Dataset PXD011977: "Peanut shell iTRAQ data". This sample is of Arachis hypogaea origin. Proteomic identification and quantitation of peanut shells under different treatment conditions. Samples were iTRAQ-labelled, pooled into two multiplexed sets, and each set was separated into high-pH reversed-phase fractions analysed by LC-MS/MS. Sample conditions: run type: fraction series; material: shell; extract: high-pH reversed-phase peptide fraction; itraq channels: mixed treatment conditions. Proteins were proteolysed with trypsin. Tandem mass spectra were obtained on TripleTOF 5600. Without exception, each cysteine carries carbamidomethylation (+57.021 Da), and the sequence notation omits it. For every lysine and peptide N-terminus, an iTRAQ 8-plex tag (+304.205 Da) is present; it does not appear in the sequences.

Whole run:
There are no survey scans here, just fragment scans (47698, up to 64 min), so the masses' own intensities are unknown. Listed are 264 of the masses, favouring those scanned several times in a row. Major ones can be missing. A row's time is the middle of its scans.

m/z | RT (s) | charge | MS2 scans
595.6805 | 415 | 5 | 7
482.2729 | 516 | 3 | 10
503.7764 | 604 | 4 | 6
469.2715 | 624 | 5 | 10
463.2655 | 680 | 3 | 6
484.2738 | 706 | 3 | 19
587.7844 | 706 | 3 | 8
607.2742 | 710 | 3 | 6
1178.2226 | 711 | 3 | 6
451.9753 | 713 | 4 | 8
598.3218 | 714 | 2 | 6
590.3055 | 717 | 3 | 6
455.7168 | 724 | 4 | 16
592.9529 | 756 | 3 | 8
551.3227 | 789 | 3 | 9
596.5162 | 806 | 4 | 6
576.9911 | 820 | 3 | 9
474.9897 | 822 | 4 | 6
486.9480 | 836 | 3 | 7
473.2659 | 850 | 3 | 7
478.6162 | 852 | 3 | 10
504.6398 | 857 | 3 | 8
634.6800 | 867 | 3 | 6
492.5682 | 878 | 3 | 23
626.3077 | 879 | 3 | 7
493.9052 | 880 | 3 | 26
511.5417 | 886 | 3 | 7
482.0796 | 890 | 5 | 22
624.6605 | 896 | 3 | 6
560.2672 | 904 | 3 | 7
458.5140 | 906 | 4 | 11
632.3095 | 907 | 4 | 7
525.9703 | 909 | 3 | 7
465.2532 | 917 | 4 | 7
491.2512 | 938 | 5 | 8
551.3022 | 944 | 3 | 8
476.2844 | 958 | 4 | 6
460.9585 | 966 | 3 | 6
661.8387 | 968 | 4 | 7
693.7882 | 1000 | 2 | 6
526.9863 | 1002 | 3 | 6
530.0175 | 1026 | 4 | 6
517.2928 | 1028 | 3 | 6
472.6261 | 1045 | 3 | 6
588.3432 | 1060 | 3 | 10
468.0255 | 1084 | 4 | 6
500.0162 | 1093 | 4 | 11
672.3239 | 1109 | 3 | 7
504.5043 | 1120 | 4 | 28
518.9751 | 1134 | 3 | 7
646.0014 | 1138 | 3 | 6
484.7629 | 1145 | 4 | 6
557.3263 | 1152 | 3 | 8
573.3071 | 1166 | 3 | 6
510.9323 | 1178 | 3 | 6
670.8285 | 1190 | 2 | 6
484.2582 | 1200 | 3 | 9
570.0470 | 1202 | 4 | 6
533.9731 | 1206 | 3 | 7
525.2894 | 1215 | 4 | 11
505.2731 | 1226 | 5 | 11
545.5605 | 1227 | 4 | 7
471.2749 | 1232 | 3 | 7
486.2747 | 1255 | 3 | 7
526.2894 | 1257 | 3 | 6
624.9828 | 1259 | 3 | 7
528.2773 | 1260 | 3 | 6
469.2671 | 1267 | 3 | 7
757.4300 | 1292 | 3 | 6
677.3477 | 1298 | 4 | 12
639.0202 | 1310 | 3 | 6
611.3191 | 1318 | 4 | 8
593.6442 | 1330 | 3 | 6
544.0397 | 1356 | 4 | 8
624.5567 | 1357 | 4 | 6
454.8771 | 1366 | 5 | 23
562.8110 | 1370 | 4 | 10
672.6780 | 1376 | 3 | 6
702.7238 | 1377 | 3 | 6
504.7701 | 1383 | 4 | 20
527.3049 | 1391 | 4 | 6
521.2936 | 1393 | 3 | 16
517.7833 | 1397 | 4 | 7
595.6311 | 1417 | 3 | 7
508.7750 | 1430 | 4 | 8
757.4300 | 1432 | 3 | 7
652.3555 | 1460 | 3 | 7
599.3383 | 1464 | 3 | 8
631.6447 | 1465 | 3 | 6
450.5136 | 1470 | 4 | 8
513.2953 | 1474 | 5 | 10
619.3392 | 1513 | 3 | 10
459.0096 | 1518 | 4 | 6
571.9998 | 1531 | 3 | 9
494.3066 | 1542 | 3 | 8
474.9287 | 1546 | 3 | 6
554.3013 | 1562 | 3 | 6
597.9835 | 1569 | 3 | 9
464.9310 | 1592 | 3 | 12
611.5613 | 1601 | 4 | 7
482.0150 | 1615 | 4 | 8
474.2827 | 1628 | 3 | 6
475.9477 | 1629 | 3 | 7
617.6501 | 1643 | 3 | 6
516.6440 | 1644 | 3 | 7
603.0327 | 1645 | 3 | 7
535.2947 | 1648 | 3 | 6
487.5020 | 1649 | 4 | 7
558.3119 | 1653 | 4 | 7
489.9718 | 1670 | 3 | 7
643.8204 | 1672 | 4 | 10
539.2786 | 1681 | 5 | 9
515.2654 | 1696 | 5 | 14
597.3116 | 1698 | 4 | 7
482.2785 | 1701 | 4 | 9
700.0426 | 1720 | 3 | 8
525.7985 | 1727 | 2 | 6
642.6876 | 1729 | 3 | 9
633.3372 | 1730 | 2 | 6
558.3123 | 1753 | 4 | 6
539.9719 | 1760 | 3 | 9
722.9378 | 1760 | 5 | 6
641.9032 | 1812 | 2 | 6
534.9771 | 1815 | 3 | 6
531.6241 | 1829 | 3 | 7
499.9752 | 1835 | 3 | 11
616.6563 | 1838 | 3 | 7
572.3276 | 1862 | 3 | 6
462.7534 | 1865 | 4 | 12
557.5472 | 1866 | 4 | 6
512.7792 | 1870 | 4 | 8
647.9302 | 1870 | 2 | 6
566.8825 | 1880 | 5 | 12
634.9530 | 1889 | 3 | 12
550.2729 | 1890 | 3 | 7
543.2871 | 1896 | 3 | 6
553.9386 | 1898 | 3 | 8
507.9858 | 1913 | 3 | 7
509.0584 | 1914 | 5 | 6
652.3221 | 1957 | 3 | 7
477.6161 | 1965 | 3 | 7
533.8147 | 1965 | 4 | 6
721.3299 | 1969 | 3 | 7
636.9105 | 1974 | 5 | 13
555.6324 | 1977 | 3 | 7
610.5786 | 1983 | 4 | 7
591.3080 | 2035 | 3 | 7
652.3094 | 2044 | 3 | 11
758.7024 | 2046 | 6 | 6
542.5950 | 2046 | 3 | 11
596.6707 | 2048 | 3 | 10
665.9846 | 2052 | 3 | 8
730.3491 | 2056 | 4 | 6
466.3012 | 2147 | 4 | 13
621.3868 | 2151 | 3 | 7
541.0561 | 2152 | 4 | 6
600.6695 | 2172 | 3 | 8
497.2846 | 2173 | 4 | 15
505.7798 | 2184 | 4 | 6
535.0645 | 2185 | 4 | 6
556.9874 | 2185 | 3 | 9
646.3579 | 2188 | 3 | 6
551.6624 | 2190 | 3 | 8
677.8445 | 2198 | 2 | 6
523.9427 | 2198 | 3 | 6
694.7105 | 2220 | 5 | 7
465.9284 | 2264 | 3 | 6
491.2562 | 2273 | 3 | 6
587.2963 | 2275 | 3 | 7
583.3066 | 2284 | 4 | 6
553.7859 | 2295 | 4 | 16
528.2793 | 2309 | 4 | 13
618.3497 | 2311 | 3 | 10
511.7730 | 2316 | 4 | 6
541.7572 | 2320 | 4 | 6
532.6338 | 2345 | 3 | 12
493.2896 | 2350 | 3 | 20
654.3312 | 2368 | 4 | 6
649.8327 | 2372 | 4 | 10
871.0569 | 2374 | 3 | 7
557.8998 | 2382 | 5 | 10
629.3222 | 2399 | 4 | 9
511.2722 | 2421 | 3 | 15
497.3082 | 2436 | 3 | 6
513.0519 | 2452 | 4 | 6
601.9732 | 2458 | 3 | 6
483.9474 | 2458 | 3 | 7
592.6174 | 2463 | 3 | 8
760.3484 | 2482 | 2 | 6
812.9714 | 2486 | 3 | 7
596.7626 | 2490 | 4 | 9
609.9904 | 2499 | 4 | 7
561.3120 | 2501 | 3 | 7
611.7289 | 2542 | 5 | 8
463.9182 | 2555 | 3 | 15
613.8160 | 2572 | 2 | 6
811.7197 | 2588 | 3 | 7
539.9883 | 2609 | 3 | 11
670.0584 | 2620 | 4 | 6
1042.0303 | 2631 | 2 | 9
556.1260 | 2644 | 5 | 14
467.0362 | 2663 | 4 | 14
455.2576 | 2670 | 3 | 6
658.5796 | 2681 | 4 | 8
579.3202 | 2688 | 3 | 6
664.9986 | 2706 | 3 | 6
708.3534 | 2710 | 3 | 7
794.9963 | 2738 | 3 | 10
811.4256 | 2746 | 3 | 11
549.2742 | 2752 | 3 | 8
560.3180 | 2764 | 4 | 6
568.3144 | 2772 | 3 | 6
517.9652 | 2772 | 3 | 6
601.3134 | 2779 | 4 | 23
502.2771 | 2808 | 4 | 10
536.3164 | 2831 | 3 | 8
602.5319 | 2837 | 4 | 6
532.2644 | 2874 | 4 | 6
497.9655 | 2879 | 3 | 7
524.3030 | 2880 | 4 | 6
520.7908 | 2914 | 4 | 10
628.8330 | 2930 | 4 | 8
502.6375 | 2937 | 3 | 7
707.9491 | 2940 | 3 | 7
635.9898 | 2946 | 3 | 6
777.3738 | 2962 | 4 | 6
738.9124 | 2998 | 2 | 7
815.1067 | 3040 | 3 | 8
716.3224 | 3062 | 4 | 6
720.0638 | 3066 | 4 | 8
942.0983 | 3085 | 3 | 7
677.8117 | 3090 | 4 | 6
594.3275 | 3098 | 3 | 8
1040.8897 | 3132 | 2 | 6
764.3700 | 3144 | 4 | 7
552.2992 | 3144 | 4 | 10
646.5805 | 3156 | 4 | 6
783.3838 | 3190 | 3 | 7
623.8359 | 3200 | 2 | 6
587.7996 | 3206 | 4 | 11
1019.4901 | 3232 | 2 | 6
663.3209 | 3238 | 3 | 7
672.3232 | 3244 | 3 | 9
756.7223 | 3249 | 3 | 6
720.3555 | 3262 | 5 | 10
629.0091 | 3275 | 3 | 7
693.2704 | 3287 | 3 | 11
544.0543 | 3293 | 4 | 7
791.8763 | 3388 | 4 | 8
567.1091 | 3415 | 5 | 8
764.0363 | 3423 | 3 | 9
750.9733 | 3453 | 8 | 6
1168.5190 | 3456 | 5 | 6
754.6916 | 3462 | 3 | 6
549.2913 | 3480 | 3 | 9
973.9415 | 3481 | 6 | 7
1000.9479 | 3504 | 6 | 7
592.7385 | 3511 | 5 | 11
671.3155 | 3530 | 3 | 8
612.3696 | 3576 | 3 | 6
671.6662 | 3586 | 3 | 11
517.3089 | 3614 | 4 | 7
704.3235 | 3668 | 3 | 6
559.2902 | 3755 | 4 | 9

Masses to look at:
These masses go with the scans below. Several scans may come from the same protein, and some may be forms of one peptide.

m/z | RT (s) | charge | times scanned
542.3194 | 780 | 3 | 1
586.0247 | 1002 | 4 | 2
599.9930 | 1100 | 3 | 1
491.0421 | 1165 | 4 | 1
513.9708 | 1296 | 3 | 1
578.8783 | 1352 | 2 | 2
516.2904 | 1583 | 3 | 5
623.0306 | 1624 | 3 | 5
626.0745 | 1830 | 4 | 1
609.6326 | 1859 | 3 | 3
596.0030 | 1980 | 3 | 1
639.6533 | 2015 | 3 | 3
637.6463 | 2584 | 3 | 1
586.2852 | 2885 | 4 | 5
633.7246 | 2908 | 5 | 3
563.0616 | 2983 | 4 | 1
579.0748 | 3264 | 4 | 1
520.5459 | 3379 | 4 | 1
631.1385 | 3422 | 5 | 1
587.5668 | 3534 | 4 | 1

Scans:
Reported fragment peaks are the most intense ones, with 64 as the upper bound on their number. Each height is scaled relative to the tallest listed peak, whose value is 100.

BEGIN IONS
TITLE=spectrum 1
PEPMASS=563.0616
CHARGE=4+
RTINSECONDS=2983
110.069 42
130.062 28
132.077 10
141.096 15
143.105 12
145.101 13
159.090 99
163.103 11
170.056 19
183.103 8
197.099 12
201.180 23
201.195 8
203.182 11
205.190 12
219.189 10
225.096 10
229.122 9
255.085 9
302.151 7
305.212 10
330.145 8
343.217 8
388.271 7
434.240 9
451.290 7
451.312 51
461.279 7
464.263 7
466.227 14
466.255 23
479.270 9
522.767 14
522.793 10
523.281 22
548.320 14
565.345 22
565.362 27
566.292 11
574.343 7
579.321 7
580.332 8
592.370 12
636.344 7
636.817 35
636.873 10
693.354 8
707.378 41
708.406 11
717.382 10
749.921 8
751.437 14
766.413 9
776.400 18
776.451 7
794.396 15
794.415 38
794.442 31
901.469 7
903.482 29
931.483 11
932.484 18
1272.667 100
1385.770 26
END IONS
Proposed peptide: SSLDSHLLDLLWNK (firm)
Matched peaks:
* 110.069 = imm. H
* 159.090 = imm. W
* 197.099 = int. SH-CO
* 225.096 = int. SH
* 229.122 = int. LD
* 305.212 = tag ion
* 451.290 = a2
* 451.312 = y1
* 461.279 = b2-H2O
* 466.255 = b6++
* 479.270 = b2
* 522.793 = b7++
* 548.320 = y2-NH3
* 565.362 = y2
* 574.343 = b3-H2O
* 579.321 = b8++
* 592.370 = b3
* 636.817 = b9++
* 693.354 = b10++
* 707.378 = b4
* 749.921 = b11++
* 751.437 = y3
* 766.413 = a5
* 776.400 = b5-H2O
* 794.415 = b5
* 903.482 = a6
* 931.483 = b6
* 1272.667 = b9
* 1385.770 = b10

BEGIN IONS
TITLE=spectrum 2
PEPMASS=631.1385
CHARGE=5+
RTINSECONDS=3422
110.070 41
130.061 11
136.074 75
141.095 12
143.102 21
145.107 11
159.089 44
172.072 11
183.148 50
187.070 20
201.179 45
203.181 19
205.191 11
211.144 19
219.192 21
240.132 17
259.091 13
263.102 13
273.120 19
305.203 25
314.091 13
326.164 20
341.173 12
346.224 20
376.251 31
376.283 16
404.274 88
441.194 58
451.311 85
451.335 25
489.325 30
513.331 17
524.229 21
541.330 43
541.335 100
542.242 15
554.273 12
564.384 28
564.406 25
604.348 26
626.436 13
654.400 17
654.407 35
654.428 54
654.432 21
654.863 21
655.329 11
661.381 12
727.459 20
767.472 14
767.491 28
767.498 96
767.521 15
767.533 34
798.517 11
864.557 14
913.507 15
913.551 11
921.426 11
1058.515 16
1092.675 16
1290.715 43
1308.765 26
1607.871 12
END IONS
Proposed peptide: VHILPIDDTIEGVTGNLFDAYLK (firm)
Matched peaks:
* 110.070 = imm. H
* 136.074 = imm. Y
* 172.072 = int. GN
* 183.148 = int. LP-CO
* 187.070 = int. EG
* 211.144 = int. LP
* 263.102 = int. FD
* 273.120 = int. TGN
* 326.164 = int. PID
* 376.283 = a1
* 404.274 = b1
* 441.194 = int. PIDD
* 451.311 = y1
* 489.325 = b6++
* 513.331 = a2
* 541.335 = b2
* 542.242 = int. PIDDT
* 564.406 = y2
* 604.348 = b8++
* 626.436 = a3
* 654.428 = b3
* 654.863 = b9++
* 655.329 = int. PIDDTI
* 727.459 = y3
* 767.498 = b4
* 798.517 = y4
* 864.557 = b5
* 913.507 = y14-H2O++
* 913.551 = y5
* 1092.675 = b7
* 1290.715 = b9-H2O
* 1308.765 = b9
* 1607.871 = b12

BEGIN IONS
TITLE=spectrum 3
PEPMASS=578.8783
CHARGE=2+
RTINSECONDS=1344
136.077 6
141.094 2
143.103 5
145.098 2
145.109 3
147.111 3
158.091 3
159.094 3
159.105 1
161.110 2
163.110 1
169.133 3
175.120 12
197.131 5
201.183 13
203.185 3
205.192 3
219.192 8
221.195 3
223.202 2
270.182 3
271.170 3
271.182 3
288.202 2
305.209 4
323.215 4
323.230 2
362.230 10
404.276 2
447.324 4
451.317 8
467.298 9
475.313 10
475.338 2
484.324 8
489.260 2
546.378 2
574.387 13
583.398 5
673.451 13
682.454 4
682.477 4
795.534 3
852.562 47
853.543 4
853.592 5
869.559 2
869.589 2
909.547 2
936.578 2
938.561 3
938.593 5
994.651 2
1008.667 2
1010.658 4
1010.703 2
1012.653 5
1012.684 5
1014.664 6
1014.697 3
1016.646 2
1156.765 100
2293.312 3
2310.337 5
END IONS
Proposed peptide: GLVVPVIR (good); or GLVVPVLR (speculative)
Matched peaks, taking the likeliest candidate:
* 158.091 = y1-NH3
* 175.120 = y1
* 271.182 = y2-NH3
* 288.202 = y2
* 305.209 = tag ion
* 362.230 = b1
* 447.324 = a2
* 467.298 = y4-NH3
* 475.313 = b2
* 484.324 = y4
* 546.378 = a3
* 574.387 = b3
* 583.398 = y5
* 673.451 = b4
* 682.454 = y6
* 795.534 = y7
* 869.589 = b6
* 1156.765 = prec

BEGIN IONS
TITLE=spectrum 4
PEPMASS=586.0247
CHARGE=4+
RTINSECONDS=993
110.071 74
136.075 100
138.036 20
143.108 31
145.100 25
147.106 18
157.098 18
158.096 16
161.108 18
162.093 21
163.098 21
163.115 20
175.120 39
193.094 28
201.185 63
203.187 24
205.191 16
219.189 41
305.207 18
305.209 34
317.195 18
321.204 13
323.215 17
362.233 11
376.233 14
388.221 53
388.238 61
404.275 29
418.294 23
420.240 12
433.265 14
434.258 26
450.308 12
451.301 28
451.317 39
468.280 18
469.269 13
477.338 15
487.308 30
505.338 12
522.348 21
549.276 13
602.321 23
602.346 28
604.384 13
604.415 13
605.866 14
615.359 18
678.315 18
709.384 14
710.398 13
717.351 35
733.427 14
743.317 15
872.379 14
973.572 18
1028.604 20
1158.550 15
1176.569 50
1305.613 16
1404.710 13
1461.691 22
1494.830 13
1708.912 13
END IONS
Proposed peptide: EDENRLDEVGYDDVGGVR (firm)
Matched peaks:
* 136.075 = imm. Y
* 158.096 = y1-NH3
* 175.120 = y1
* 305.209 = tag ion
* 388.238 = y4
* 434.258 = b1
* 487.308 = y5
* 549.276 = b2
* 602.321 = y6
* 678.315 = b3
* 717.351 = y7
* 1158.550 = b7-H2O
* 1176.569 = b7
* 1305.613 = b8
* 1404.710 = b9
* 1461.691 = b10

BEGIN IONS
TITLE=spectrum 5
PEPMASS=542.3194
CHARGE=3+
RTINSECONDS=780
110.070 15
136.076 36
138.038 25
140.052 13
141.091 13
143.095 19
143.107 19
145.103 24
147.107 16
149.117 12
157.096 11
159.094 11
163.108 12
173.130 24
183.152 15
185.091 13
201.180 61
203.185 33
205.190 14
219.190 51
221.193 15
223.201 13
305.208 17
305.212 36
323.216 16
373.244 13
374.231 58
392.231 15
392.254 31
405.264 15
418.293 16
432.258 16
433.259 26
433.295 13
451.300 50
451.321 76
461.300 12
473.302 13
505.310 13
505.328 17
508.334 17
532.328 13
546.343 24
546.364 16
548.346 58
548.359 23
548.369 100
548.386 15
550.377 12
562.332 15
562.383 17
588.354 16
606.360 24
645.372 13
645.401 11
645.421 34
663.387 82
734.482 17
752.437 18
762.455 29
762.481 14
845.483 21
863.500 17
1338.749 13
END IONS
Proposed peptide: SITGVTVDPK (firm)
Matched peaks:
* 305.212 = tag ion
* 392.254 = b1
* 432.258 = y5++
* 451.321 = y1
* 505.328 = b2
* 548.369 = y2
* 588.354 = b3-H2O
* 606.360 = b3
* 645.401 = b4-H2O
* 663.387 = b4
* 762.455 = b5
* 845.483 = b6-H2O
* 863.500 = b6

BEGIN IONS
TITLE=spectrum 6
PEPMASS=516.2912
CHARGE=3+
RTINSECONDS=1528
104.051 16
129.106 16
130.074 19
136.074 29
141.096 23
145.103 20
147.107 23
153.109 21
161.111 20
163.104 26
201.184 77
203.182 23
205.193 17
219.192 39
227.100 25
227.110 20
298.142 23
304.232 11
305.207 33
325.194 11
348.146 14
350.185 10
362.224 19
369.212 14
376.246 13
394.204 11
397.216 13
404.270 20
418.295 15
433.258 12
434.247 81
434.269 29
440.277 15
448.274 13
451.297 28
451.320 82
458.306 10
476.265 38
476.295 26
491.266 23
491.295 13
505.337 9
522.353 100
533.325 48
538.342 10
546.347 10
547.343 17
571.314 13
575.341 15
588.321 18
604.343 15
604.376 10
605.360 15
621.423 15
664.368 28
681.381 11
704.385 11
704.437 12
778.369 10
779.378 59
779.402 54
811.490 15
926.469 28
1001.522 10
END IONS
Proposed peptide: EVMDFVAK (firm)
Matched peaks:
* 104.051 = imm. M
* 376.246 = y4-NH3++
* 433.258 = y5-H2O++
* 434.247 = b1
* 451.320 = y1
* 505.337 = a2
* 522.353 = y2
* 533.325 = b2
* 621.423 = y3
* 664.368 = b3
* 779.402 = b4
* 926.469 = b5

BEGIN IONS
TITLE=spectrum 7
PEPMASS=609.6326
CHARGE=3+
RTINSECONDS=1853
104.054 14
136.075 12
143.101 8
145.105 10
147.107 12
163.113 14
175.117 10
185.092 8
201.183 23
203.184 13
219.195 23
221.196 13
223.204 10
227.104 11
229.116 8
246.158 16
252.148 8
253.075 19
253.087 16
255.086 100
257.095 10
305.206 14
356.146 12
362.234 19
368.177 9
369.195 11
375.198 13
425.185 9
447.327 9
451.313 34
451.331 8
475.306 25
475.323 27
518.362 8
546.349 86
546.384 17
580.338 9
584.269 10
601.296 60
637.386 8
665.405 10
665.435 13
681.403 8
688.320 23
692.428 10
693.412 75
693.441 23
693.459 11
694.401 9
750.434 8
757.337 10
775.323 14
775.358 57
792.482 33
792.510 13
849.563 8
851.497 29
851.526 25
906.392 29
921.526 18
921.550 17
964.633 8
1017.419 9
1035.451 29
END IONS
Proposed peptide: GLAFVEMSSPEEAR (firm)
Matched peaks:
* 104.054 = imm. M
* 175.117 = y1
* 185.092 = int. SP
* 227.104 = int. PE
* 229.116 = int. VE
* 246.158 = y2
* 305.206 = tag ion
* 356.146 = int. PEE
* 362.234 = b1
* 375.198 = y3
* 447.327 = a2
* 475.323 = b2
* 518.362 = a3
* 546.349 = b3
* 584.269 = y5-NH3
* 601.296 = y5
* 665.435 = a4
* 688.320 = y6
* 693.412 = b4
* 757.337 = y7-H2O
* 775.358 = y7
* 792.482 = b5
* 906.392 = y8
* 921.526 = b6
* 1017.419 = y9-H2O
* 1035.451 = y9

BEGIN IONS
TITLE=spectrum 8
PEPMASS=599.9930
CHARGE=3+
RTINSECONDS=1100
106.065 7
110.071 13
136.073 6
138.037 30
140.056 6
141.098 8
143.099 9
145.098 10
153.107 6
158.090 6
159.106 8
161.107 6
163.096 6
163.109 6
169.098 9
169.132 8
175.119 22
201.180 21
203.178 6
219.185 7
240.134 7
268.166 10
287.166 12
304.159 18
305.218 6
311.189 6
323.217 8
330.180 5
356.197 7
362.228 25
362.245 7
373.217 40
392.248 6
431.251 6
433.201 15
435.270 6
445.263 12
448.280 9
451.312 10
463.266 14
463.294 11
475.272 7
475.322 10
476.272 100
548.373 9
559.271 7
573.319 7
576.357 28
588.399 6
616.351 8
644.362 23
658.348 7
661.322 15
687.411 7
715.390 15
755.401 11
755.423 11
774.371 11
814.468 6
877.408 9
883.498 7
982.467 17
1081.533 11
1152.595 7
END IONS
Proposed peptide: SALPIGAEPVADPTR (firm)
Matched peaks:
* 158.090 = y1-NH3
* 175.119 = y1
* 268.166 = int. PIG
* 356.197 = y3-NH3
* 373.217 = y3
* 392.248 = b1
* 435.270 = a2
* 445.263 = b2-H2O
* 463.294 = b2
* 548.373 = a3
* 559.271 = y5
* 576.357 = b3
* 658.348 = y6
* 755.401 = y7

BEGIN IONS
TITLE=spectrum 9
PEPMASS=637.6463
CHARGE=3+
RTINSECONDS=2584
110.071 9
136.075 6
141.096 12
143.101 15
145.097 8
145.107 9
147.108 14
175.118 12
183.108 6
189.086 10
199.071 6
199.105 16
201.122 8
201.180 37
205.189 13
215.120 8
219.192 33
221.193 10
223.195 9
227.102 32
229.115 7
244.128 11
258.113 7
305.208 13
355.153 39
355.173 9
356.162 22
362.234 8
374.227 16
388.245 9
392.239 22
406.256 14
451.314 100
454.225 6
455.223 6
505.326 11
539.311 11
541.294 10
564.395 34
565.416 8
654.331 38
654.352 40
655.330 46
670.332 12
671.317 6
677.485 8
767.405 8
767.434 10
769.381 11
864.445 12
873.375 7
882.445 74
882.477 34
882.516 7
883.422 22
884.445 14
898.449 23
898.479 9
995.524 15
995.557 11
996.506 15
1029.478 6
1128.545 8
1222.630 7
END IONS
Proposed peptide: TVFMDMLVEQTHR (firm)
Matched peaks:
* 110.071 = imm. H
* 175.118 = y1
* 305.208 = tag ion
* 406.256 = b1
* 505.326 = b2
* 541.294 = y4
* 670.332 = y5
* 769.381 = y6
* 864.445 = y7-H2O
* 882.477 = y7
* 898.479 = b5
* 995.524 = y8-H2O
* 996.506 = y8-NH3
* 1029.478 = b6
* 1128.545 = y9

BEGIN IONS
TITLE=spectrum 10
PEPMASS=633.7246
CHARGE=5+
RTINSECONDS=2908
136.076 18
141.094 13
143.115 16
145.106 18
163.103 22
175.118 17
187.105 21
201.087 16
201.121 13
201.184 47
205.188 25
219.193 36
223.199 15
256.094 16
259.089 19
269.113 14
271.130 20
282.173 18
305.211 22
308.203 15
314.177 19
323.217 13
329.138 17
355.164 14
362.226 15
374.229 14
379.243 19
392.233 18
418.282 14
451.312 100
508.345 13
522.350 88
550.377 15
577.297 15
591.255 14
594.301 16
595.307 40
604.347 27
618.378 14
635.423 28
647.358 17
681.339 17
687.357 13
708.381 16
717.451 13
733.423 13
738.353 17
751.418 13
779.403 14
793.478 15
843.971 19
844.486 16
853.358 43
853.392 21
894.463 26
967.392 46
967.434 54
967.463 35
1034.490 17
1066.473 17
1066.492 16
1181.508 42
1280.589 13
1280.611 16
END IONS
Proposed peptide: SSDSGDNVDVVVPPLAESIADGTLAK (firm)
Matched peaks:
* 305.211 = tag ion
* 329.138 = int. DNV
* 392.233 = b1
* 451.312 = y1
* 522.350 = y2
* 594.301 = b3
* 595.307 = int. PPLAES
* 635.423 = y3
* 681.339 = b4
* 738.353 = b5
* 793.478 = y5
* 843.971 = y14++
* 844.486 = y14++ isotope
* 853.392 = b6
* 967.434 = b7
* 1066.492 = b8
* 1181.508 = b9
* 1280.589 = b10

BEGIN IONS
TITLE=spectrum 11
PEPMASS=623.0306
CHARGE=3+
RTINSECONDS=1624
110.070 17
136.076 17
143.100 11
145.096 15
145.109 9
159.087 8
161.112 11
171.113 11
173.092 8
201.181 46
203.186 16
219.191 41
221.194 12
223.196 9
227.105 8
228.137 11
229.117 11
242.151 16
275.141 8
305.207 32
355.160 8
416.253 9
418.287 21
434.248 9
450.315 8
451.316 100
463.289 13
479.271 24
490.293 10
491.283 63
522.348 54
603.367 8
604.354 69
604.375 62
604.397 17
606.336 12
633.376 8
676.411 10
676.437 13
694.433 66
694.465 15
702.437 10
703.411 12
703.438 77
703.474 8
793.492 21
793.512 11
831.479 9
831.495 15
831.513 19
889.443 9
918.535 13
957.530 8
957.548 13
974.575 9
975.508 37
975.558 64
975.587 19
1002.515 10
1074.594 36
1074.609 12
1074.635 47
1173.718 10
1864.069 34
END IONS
Proposed peptide: WIVQSGVVATAK (firm)
Matched peaks:
* 145.096 = int. AT-CO
* 171.113 = int. VA
* 173.092 = int. AT
* 228.137 = int. VQ
* 305.207 = tag ion
* 451.316 = y1
* 463.289 = a1
* 491.283 = b1
* 522.348 = y2
* 604.375 = b2
* 676.437 = y4-H2O
* 694.433 = y4
* 703.438 = b3
* 793.512 = y5
* 831.495 = b4
* 918.535 = b5
* 957.548 = b6-H2O
* 975.558 = b6
* 1074.635 = b7
* 1173.718 = b8

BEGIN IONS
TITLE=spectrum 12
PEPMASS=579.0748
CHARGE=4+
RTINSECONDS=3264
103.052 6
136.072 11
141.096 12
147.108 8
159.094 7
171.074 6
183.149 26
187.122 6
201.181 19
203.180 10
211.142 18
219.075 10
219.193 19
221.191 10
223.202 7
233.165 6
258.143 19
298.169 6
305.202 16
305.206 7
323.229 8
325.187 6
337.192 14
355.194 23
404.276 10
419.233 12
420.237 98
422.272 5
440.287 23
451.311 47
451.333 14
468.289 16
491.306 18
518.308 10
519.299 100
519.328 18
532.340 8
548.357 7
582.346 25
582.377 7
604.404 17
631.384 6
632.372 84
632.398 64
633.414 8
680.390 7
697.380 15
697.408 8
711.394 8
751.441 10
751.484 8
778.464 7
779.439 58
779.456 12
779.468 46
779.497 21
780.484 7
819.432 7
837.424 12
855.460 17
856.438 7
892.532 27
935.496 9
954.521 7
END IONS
Proposed peptide: DVIFLPISGLVGTN(+0.98)MK (firm)
Matched peaks:
* 183.149 = int. LP-CO
* 211.142 = int. LP
* 258.143 = int. ISG
* 298.169 = int. PIS
* 305.206 = tag ion
* 355.194 = int. PISG
* 419.233 = y5-H2O++
* 420.237 = b1
* 451.311 = y1
* 491.306 = a2
* 519.299 = b2
* 582.346 = y2
* 604.404 = a3
* 632.398 = b3
* 697.380 = y3
* 711.394 = y11++
* 779.456 = b4
* 837.424 = y5-H2O
* 855.460 = y5
* 892.532 = b5
* 954.521 = y6

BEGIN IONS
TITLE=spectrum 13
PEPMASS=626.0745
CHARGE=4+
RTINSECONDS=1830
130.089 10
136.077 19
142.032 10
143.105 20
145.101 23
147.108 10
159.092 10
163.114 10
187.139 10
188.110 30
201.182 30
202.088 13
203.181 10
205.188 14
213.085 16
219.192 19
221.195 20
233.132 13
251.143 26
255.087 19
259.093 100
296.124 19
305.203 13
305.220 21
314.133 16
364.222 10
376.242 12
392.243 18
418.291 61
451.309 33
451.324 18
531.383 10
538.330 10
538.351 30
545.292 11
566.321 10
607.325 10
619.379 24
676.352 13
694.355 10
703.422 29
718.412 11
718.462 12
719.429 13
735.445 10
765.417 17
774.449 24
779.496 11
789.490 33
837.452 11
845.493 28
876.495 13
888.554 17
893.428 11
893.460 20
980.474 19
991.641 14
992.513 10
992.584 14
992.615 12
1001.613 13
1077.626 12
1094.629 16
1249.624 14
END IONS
Proposed peptide: SSQSAAGSPDTIISDLESK (good)
Matched peaks:
* 392.243 = b1
* 451.324 = y1
* 538.351 = y2
* 607.325 = b3
* 676.352 = b4-H2O
* 694.355 = b4
* 765.417 = b5
* 893.460 = b7
* 980.474 = b8
* 1077.626 = y7-H2O

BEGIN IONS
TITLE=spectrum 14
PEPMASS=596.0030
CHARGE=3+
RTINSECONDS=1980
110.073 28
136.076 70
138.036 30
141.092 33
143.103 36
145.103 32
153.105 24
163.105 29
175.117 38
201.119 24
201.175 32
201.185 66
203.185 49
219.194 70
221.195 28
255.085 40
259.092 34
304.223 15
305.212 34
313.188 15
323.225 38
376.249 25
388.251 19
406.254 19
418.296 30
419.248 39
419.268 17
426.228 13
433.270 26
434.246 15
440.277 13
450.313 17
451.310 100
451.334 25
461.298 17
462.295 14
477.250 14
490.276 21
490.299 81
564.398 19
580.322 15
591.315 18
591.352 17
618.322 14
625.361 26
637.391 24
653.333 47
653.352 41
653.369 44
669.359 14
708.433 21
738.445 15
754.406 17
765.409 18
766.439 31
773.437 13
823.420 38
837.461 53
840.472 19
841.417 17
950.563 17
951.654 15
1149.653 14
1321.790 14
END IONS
Proposed peptide: NAYIALQAWK (firm)
Matched peaks:
* 136.076 = imm. Y
* 305.212 = tag ion
* 313.188 = int. ALQ
* 419.248 = b1
* 451.310 = y1
* 462.295 = a2
* 490.299 = b2
* 625.361 = a3
* 637.391 = y2
* 653.352 = b3
* 708.433 = y3
* 738.445 = a4
* 766.439 = b4
* 837.461 = b5
* 950.563 = b6
* 1149.653 = b8

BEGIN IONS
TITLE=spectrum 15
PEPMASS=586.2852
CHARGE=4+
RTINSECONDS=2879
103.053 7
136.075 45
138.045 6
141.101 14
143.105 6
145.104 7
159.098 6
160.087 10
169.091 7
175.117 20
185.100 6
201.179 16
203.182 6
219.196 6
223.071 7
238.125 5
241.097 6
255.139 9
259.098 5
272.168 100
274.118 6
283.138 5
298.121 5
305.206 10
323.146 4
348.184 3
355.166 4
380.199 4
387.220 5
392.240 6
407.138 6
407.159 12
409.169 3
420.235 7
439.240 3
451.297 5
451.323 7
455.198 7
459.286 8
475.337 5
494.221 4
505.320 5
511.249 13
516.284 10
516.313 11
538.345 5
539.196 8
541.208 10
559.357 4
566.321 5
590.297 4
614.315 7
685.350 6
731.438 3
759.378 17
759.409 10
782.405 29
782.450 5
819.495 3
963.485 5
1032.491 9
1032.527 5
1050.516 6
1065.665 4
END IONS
Proposed peptide: PGGAGDFGSYFSLPALNDPR (firm)
Matched peaks:
* 136.075 = imm. Y
* 175.117 = y1
* 185.100 = y3-H2O++
* 255.139 = y2-NH3
* 272.168 = y2
* 305.206 = tag ion
* 348.184 = int. FSL
* 407.159 = int. DFGS
* 439.240 = y8-H2O++
* 459.286 = b2
* 511.249 = int. YFSL
* 516.313 = b3
* 614.315 = y5
* 685.350 = y6
* 759.409 = b6
* 782.405 = y7
* 963.485 = b8
* 1032.491 = b9-H2O
* 1050.516 = b9

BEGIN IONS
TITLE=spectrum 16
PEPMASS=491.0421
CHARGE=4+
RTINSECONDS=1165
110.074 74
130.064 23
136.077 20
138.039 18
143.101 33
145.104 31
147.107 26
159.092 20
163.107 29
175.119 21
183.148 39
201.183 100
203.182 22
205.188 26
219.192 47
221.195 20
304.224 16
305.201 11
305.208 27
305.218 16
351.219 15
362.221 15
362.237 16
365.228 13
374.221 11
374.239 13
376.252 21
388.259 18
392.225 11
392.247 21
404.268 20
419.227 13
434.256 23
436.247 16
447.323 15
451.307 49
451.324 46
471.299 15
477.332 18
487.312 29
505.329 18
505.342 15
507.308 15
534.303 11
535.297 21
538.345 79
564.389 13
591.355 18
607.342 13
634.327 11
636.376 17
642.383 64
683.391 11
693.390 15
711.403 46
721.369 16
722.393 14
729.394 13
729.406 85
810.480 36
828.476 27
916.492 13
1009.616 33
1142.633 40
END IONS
Proposed peptide: SLHSVLSGGAPLSK (firm)
Matched peaks:
* 110.074 = imm. H
* 305.208 = tag ion
* 392.247 = b1
* 451.324 = y1
* 471.299 = b6++
* 477.332 = a2
* 487.312 = b2-H2O
* 505.329 = b2
* 534.303 = b8-H2O++
* 538.345 = y2
* 607.342 = b10++
* 642.383 = b3
* 711.403 = b4-H2O
* 729.406 = b4
* 810.480 = b5-H2O
* 828.476 = b5
* 1142.633 = b9

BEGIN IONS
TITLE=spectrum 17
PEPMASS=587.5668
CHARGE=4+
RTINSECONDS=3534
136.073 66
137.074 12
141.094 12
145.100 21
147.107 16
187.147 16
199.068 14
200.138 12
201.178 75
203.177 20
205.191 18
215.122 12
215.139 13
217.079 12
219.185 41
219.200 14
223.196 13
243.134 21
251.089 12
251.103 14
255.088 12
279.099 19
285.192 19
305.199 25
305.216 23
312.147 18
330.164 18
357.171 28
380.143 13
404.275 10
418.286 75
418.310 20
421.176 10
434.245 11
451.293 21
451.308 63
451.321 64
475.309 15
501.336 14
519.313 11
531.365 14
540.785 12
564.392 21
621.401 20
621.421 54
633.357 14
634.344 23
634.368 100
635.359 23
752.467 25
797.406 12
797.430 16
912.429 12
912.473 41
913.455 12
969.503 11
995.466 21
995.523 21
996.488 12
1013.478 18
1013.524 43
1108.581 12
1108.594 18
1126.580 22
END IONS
Proposed peptide: LTDYDTLLENIMGLK (firm)
Matched peaks:
* 136.073 = imm. Y
* 137.074 = imm. Y isotope
* 305.216 = tag ion
* 330.164 = int. DTL
* 357.171 = int. LEN
* 380.143 = int. TDY
* 418.286 = b1
* 451.321 = y1
* 501.336 = b2-H2O
* 564.392 = y2
* 621.421 = y3
* 634.368 = b3
* 752.467 = y4
* 797.430 = b4
* 912.473 = b5
* 995.523 = b6-H2O
* 1013.524 = b6
* 1108.581 = b7-H2O
* 1108.594 = y7
* 1126.580 = b7

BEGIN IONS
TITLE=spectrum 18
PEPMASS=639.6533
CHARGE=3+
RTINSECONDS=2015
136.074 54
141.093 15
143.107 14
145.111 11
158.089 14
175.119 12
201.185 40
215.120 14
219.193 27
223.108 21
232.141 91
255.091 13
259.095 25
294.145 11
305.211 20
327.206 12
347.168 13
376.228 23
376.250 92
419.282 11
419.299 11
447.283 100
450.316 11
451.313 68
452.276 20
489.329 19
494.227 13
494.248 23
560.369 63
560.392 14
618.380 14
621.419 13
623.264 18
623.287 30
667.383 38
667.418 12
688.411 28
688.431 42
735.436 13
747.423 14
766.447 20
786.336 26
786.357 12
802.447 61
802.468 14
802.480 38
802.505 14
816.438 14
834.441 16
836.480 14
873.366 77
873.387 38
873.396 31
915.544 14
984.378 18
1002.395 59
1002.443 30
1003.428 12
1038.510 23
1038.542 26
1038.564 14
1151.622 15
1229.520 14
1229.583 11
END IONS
Proposed peptide: AALQNLESYEFDGR (firm)
Matched peaks:
* 136.074 = imm. Y
* 158.089 = y1-NH3
* 175.119 = y1
* 215.120 = y2-NH3
* 232.141 = y2
* 305.211 = tag ion
* 347.168 = y3
* 376.250 = b1
* 419.299 = a2
* 447.283 = b2
* 494.227 = y4
* 560.369 = b3
* 623.287 = y5
* 688.431 = b4
* 786.336 = y6
* 802.468 = b5
* 873.366 = y7
* 915.544 = b6
* 984.378 = y8-H2O
* 1002.395 = y8
* 1229.520 = y10

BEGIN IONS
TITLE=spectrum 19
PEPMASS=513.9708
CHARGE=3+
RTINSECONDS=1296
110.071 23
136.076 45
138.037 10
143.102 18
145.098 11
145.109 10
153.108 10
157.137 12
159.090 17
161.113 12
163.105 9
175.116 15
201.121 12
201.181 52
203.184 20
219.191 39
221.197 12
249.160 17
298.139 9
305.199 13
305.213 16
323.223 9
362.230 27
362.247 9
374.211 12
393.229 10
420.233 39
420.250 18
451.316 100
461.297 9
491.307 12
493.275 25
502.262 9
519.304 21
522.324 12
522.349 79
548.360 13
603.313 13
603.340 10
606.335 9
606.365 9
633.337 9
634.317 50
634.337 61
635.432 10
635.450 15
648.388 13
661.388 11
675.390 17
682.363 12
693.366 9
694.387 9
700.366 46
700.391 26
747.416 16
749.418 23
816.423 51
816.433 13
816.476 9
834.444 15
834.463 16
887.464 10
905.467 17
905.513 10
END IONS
Proposed peptide: DVDLSALAK (firm)
Matched peaks:
* 305.213 = tag ion
* 420.233 = b1
* 451.316 = y1
* 491.307 = a2
* 519.304 = b2
* 522.349 = y2
* 606.335 = a3
* 634.337 = b3
* 635.432 = y3
* 747.416 = b4
* 816.433 = b5-H2O
* 834.444 = b5
* 887.464 = b6-H2O
* 905.467 = b6

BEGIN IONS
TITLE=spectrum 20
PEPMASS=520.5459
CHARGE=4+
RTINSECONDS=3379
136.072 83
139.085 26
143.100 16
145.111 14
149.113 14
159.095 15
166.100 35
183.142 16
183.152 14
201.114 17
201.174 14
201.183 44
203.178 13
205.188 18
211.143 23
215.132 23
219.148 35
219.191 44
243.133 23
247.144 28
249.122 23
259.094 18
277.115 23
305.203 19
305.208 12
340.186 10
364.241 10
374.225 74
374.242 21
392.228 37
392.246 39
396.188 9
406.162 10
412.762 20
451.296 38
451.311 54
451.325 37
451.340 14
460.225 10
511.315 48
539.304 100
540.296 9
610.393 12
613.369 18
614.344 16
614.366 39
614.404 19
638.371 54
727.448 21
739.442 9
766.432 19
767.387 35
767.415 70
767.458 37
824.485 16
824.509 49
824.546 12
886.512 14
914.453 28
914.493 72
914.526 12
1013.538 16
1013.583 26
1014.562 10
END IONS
Proposed peptide: SFVEFVLEPLYK (firm)
Matched peaks:
* 136.072 = imm. Y
* 305.208 = tag ion
* 340.186 = int. LEP
* 364.241 = y3++
* 392.246 = b1
* 412.762 = y4++
* 451.311 = y1
* 511.315 = a2
* 539.304 = b2
* 610.393 = a3
* 614.366 = y2
* 638.371 = b3
* 727.448 = y3
* 767.415 = b4
* 824.509 = y4
* 914.493 = b5
* 1013.583 = b6

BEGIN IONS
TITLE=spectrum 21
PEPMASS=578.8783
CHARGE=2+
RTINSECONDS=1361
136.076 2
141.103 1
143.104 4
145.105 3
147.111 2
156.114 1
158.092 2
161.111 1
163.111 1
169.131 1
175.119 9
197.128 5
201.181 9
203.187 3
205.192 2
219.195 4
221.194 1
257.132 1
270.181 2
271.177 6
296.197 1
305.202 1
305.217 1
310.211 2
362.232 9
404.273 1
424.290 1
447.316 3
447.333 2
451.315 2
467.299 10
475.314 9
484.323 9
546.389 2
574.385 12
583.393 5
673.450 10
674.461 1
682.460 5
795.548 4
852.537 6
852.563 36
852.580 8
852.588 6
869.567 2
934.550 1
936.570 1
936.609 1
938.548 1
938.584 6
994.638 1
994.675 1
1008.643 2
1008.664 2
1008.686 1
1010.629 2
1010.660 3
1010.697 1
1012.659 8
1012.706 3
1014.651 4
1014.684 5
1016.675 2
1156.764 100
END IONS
Same precursor as scan 3 and at about the same time. Recurring here: that scan's b2, b3, b4, y1, y4, y5, y6 and y7.
Proposed peptide: GLVVPVIR (good); or GLVVPVLR (speculative)
Matched peaks, taking the likeliest candidate:
* 158.092 = y1-NH3
* 175.119 = y1
* 271.177 = y2-NH3
* 296.197 = int. VVP
* 305.217 = tag ion
* 310.211 = int. PVI
* 362.232 = b1
* 447.316 = a2
* 467.299 = y4-NH3
* 475.314 = b2
* 484.323 = y4
* 546.389 = a3
* 574.385 = b3
* 583.393 = y5
* 673.450 = b4
* 674.461 = b4 isotope
* 682.460 = y6
* 795.548 = y7
* 869.567 = b6
* 1156.764 = prec

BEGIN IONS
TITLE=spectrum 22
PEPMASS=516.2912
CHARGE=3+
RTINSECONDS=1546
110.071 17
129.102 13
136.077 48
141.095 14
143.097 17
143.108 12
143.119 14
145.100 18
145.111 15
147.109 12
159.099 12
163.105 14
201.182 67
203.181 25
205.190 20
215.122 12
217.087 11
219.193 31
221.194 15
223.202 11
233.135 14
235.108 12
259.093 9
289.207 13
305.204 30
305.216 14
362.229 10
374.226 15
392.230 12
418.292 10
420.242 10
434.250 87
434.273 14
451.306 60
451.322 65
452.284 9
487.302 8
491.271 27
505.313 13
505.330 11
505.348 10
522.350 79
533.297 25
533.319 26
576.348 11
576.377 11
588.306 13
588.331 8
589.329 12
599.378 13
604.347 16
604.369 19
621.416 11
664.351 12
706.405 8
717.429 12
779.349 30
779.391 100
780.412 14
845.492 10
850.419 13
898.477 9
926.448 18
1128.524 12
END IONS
The same precursor as scan 6 and at about the same time. Recurring here: scan 6's b1, b2, b3, b4, b5, y2 and y3.
Proposed peptide: EVMDFVAK (firm)
Matched peaks:
* 305.204 = tag ion
* 434.250 = b1
* 505.330 = a2
* 522.350 = y2
* 533.319 = b2
* 621.416 = y3
* 664.351 = b3
* 779.391 = b4
* 926.448 = b5

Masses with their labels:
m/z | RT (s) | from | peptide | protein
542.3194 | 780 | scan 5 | SITGVTVDPK | Uncharacterized protein (A0A445DIP1)
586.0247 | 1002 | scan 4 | EDENRLDEVGYDDVGGVR | a variant or close relative of Cell division cycle protein 48 (A0A445AAD7)
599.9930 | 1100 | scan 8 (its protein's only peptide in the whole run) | SALPIGAEPVADPTR | Protein CLP1 homolog (A0A445CSY7) (rests on one peptide)
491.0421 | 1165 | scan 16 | SLHSVLSGGAPLSK | 4-coumarate--CoA ligase-like (A0A445EJ09)
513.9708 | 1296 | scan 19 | DVDLSALAK | Cell division cycle protein 48 (A0A445AAD7)
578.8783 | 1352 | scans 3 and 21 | GLVVPVIR | dihydrolipoyllysine-residue succinyltransferase (A0A445C3D4)
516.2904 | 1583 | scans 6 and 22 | EVMDFVAK | 4-coumarate--CoA ligase-like (A0A445EJ09)
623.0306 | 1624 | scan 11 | WIVQSGVVATAK | Legume lectin domain-containing protein (A0A445CGD5)
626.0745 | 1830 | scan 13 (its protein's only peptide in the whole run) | SSQSAAGSPDTIISDLESK | Anamorsin homolog (A0A445E3L1) (rests on one peptide)
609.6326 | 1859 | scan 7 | GLAFVEMSSPEEAR | RRM domain-containing protein (A0A445BTI0)
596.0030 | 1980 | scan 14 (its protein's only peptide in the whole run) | NAYIALQAWK | Cell wall hydroxyproline-rich glycoprotein (A0A445DXI7) (rests on one peptide)
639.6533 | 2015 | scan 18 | AALQNLESYEFDGR | RRM domain-containing protein (A0A445BTI0)
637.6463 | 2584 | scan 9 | TVFMDMLVEQTHR | SNU114 homolog (A0A445EN56)
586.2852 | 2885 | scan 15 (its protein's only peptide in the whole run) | PGGAGDFGSYFSLPALNDPR | Aconitate hydratase (A0A444WUR2) (rests on one peptide)
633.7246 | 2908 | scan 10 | SSDSGDNVDVVVPPLAESIADGTLAK | dihydrolipoyllysine-residue succinyltransferase (A0A445C3D4)
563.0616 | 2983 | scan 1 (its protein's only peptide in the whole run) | SSLDSHLLDLLWNK | MPN domain-containing protein (A0A445C072) (rests on one peptide)
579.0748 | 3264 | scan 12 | DVIFLPISGLVGTN(+0.98)MK | Tr-type G domain-containing protein (A0A444Z0T7)
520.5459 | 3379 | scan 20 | SFVEFVLEPLYK | SNU114 homolog (A0A445EN56)
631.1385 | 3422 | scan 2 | VHILPIDDTIEGVTGNLFDAYLK | Cell division cycle protein 48 (A0A445AAD7)
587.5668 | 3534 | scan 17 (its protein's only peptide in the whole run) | LTDYDTLLENIMGLK | CYTH domain-containing protein (A0A445AZ07) (rests on one peptide)

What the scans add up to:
- Scans 2, 4 and 19: 3 peptides of Cell division cycle protein 48 (Ahy_B03g068556, A0A445AAD7) or of its close relatives.
- Scans 3, 10 and 21: 2 peptides of dihydrolipoyllysine-residue succinyltransferase (Ahy_A07g031272, A0A445C3D4). These scans cover residues 89-114 and 344-351 of its 471 residues.
- Scans 6, 16 and 22: 2 peptides of 4-coumarate--CoA ligase-like (Ahy_A02g010053, A0A445EJ09). These scans cover residues 311-324 and 502-509 of its 547 residues.
- Scans 7 and 18: 2 peptides of RRM domain-containing protein (Ahy_A08g038465, A0A445BTI0). These scans cover residues 160-187 of its 319 residues.
- Scans 9 and 20: 2 peptides of SNU114 homolog (Ahy_A01g001309, A0A445EN56). These scans cover residues 162-174 and 392-403 of its 997 residues.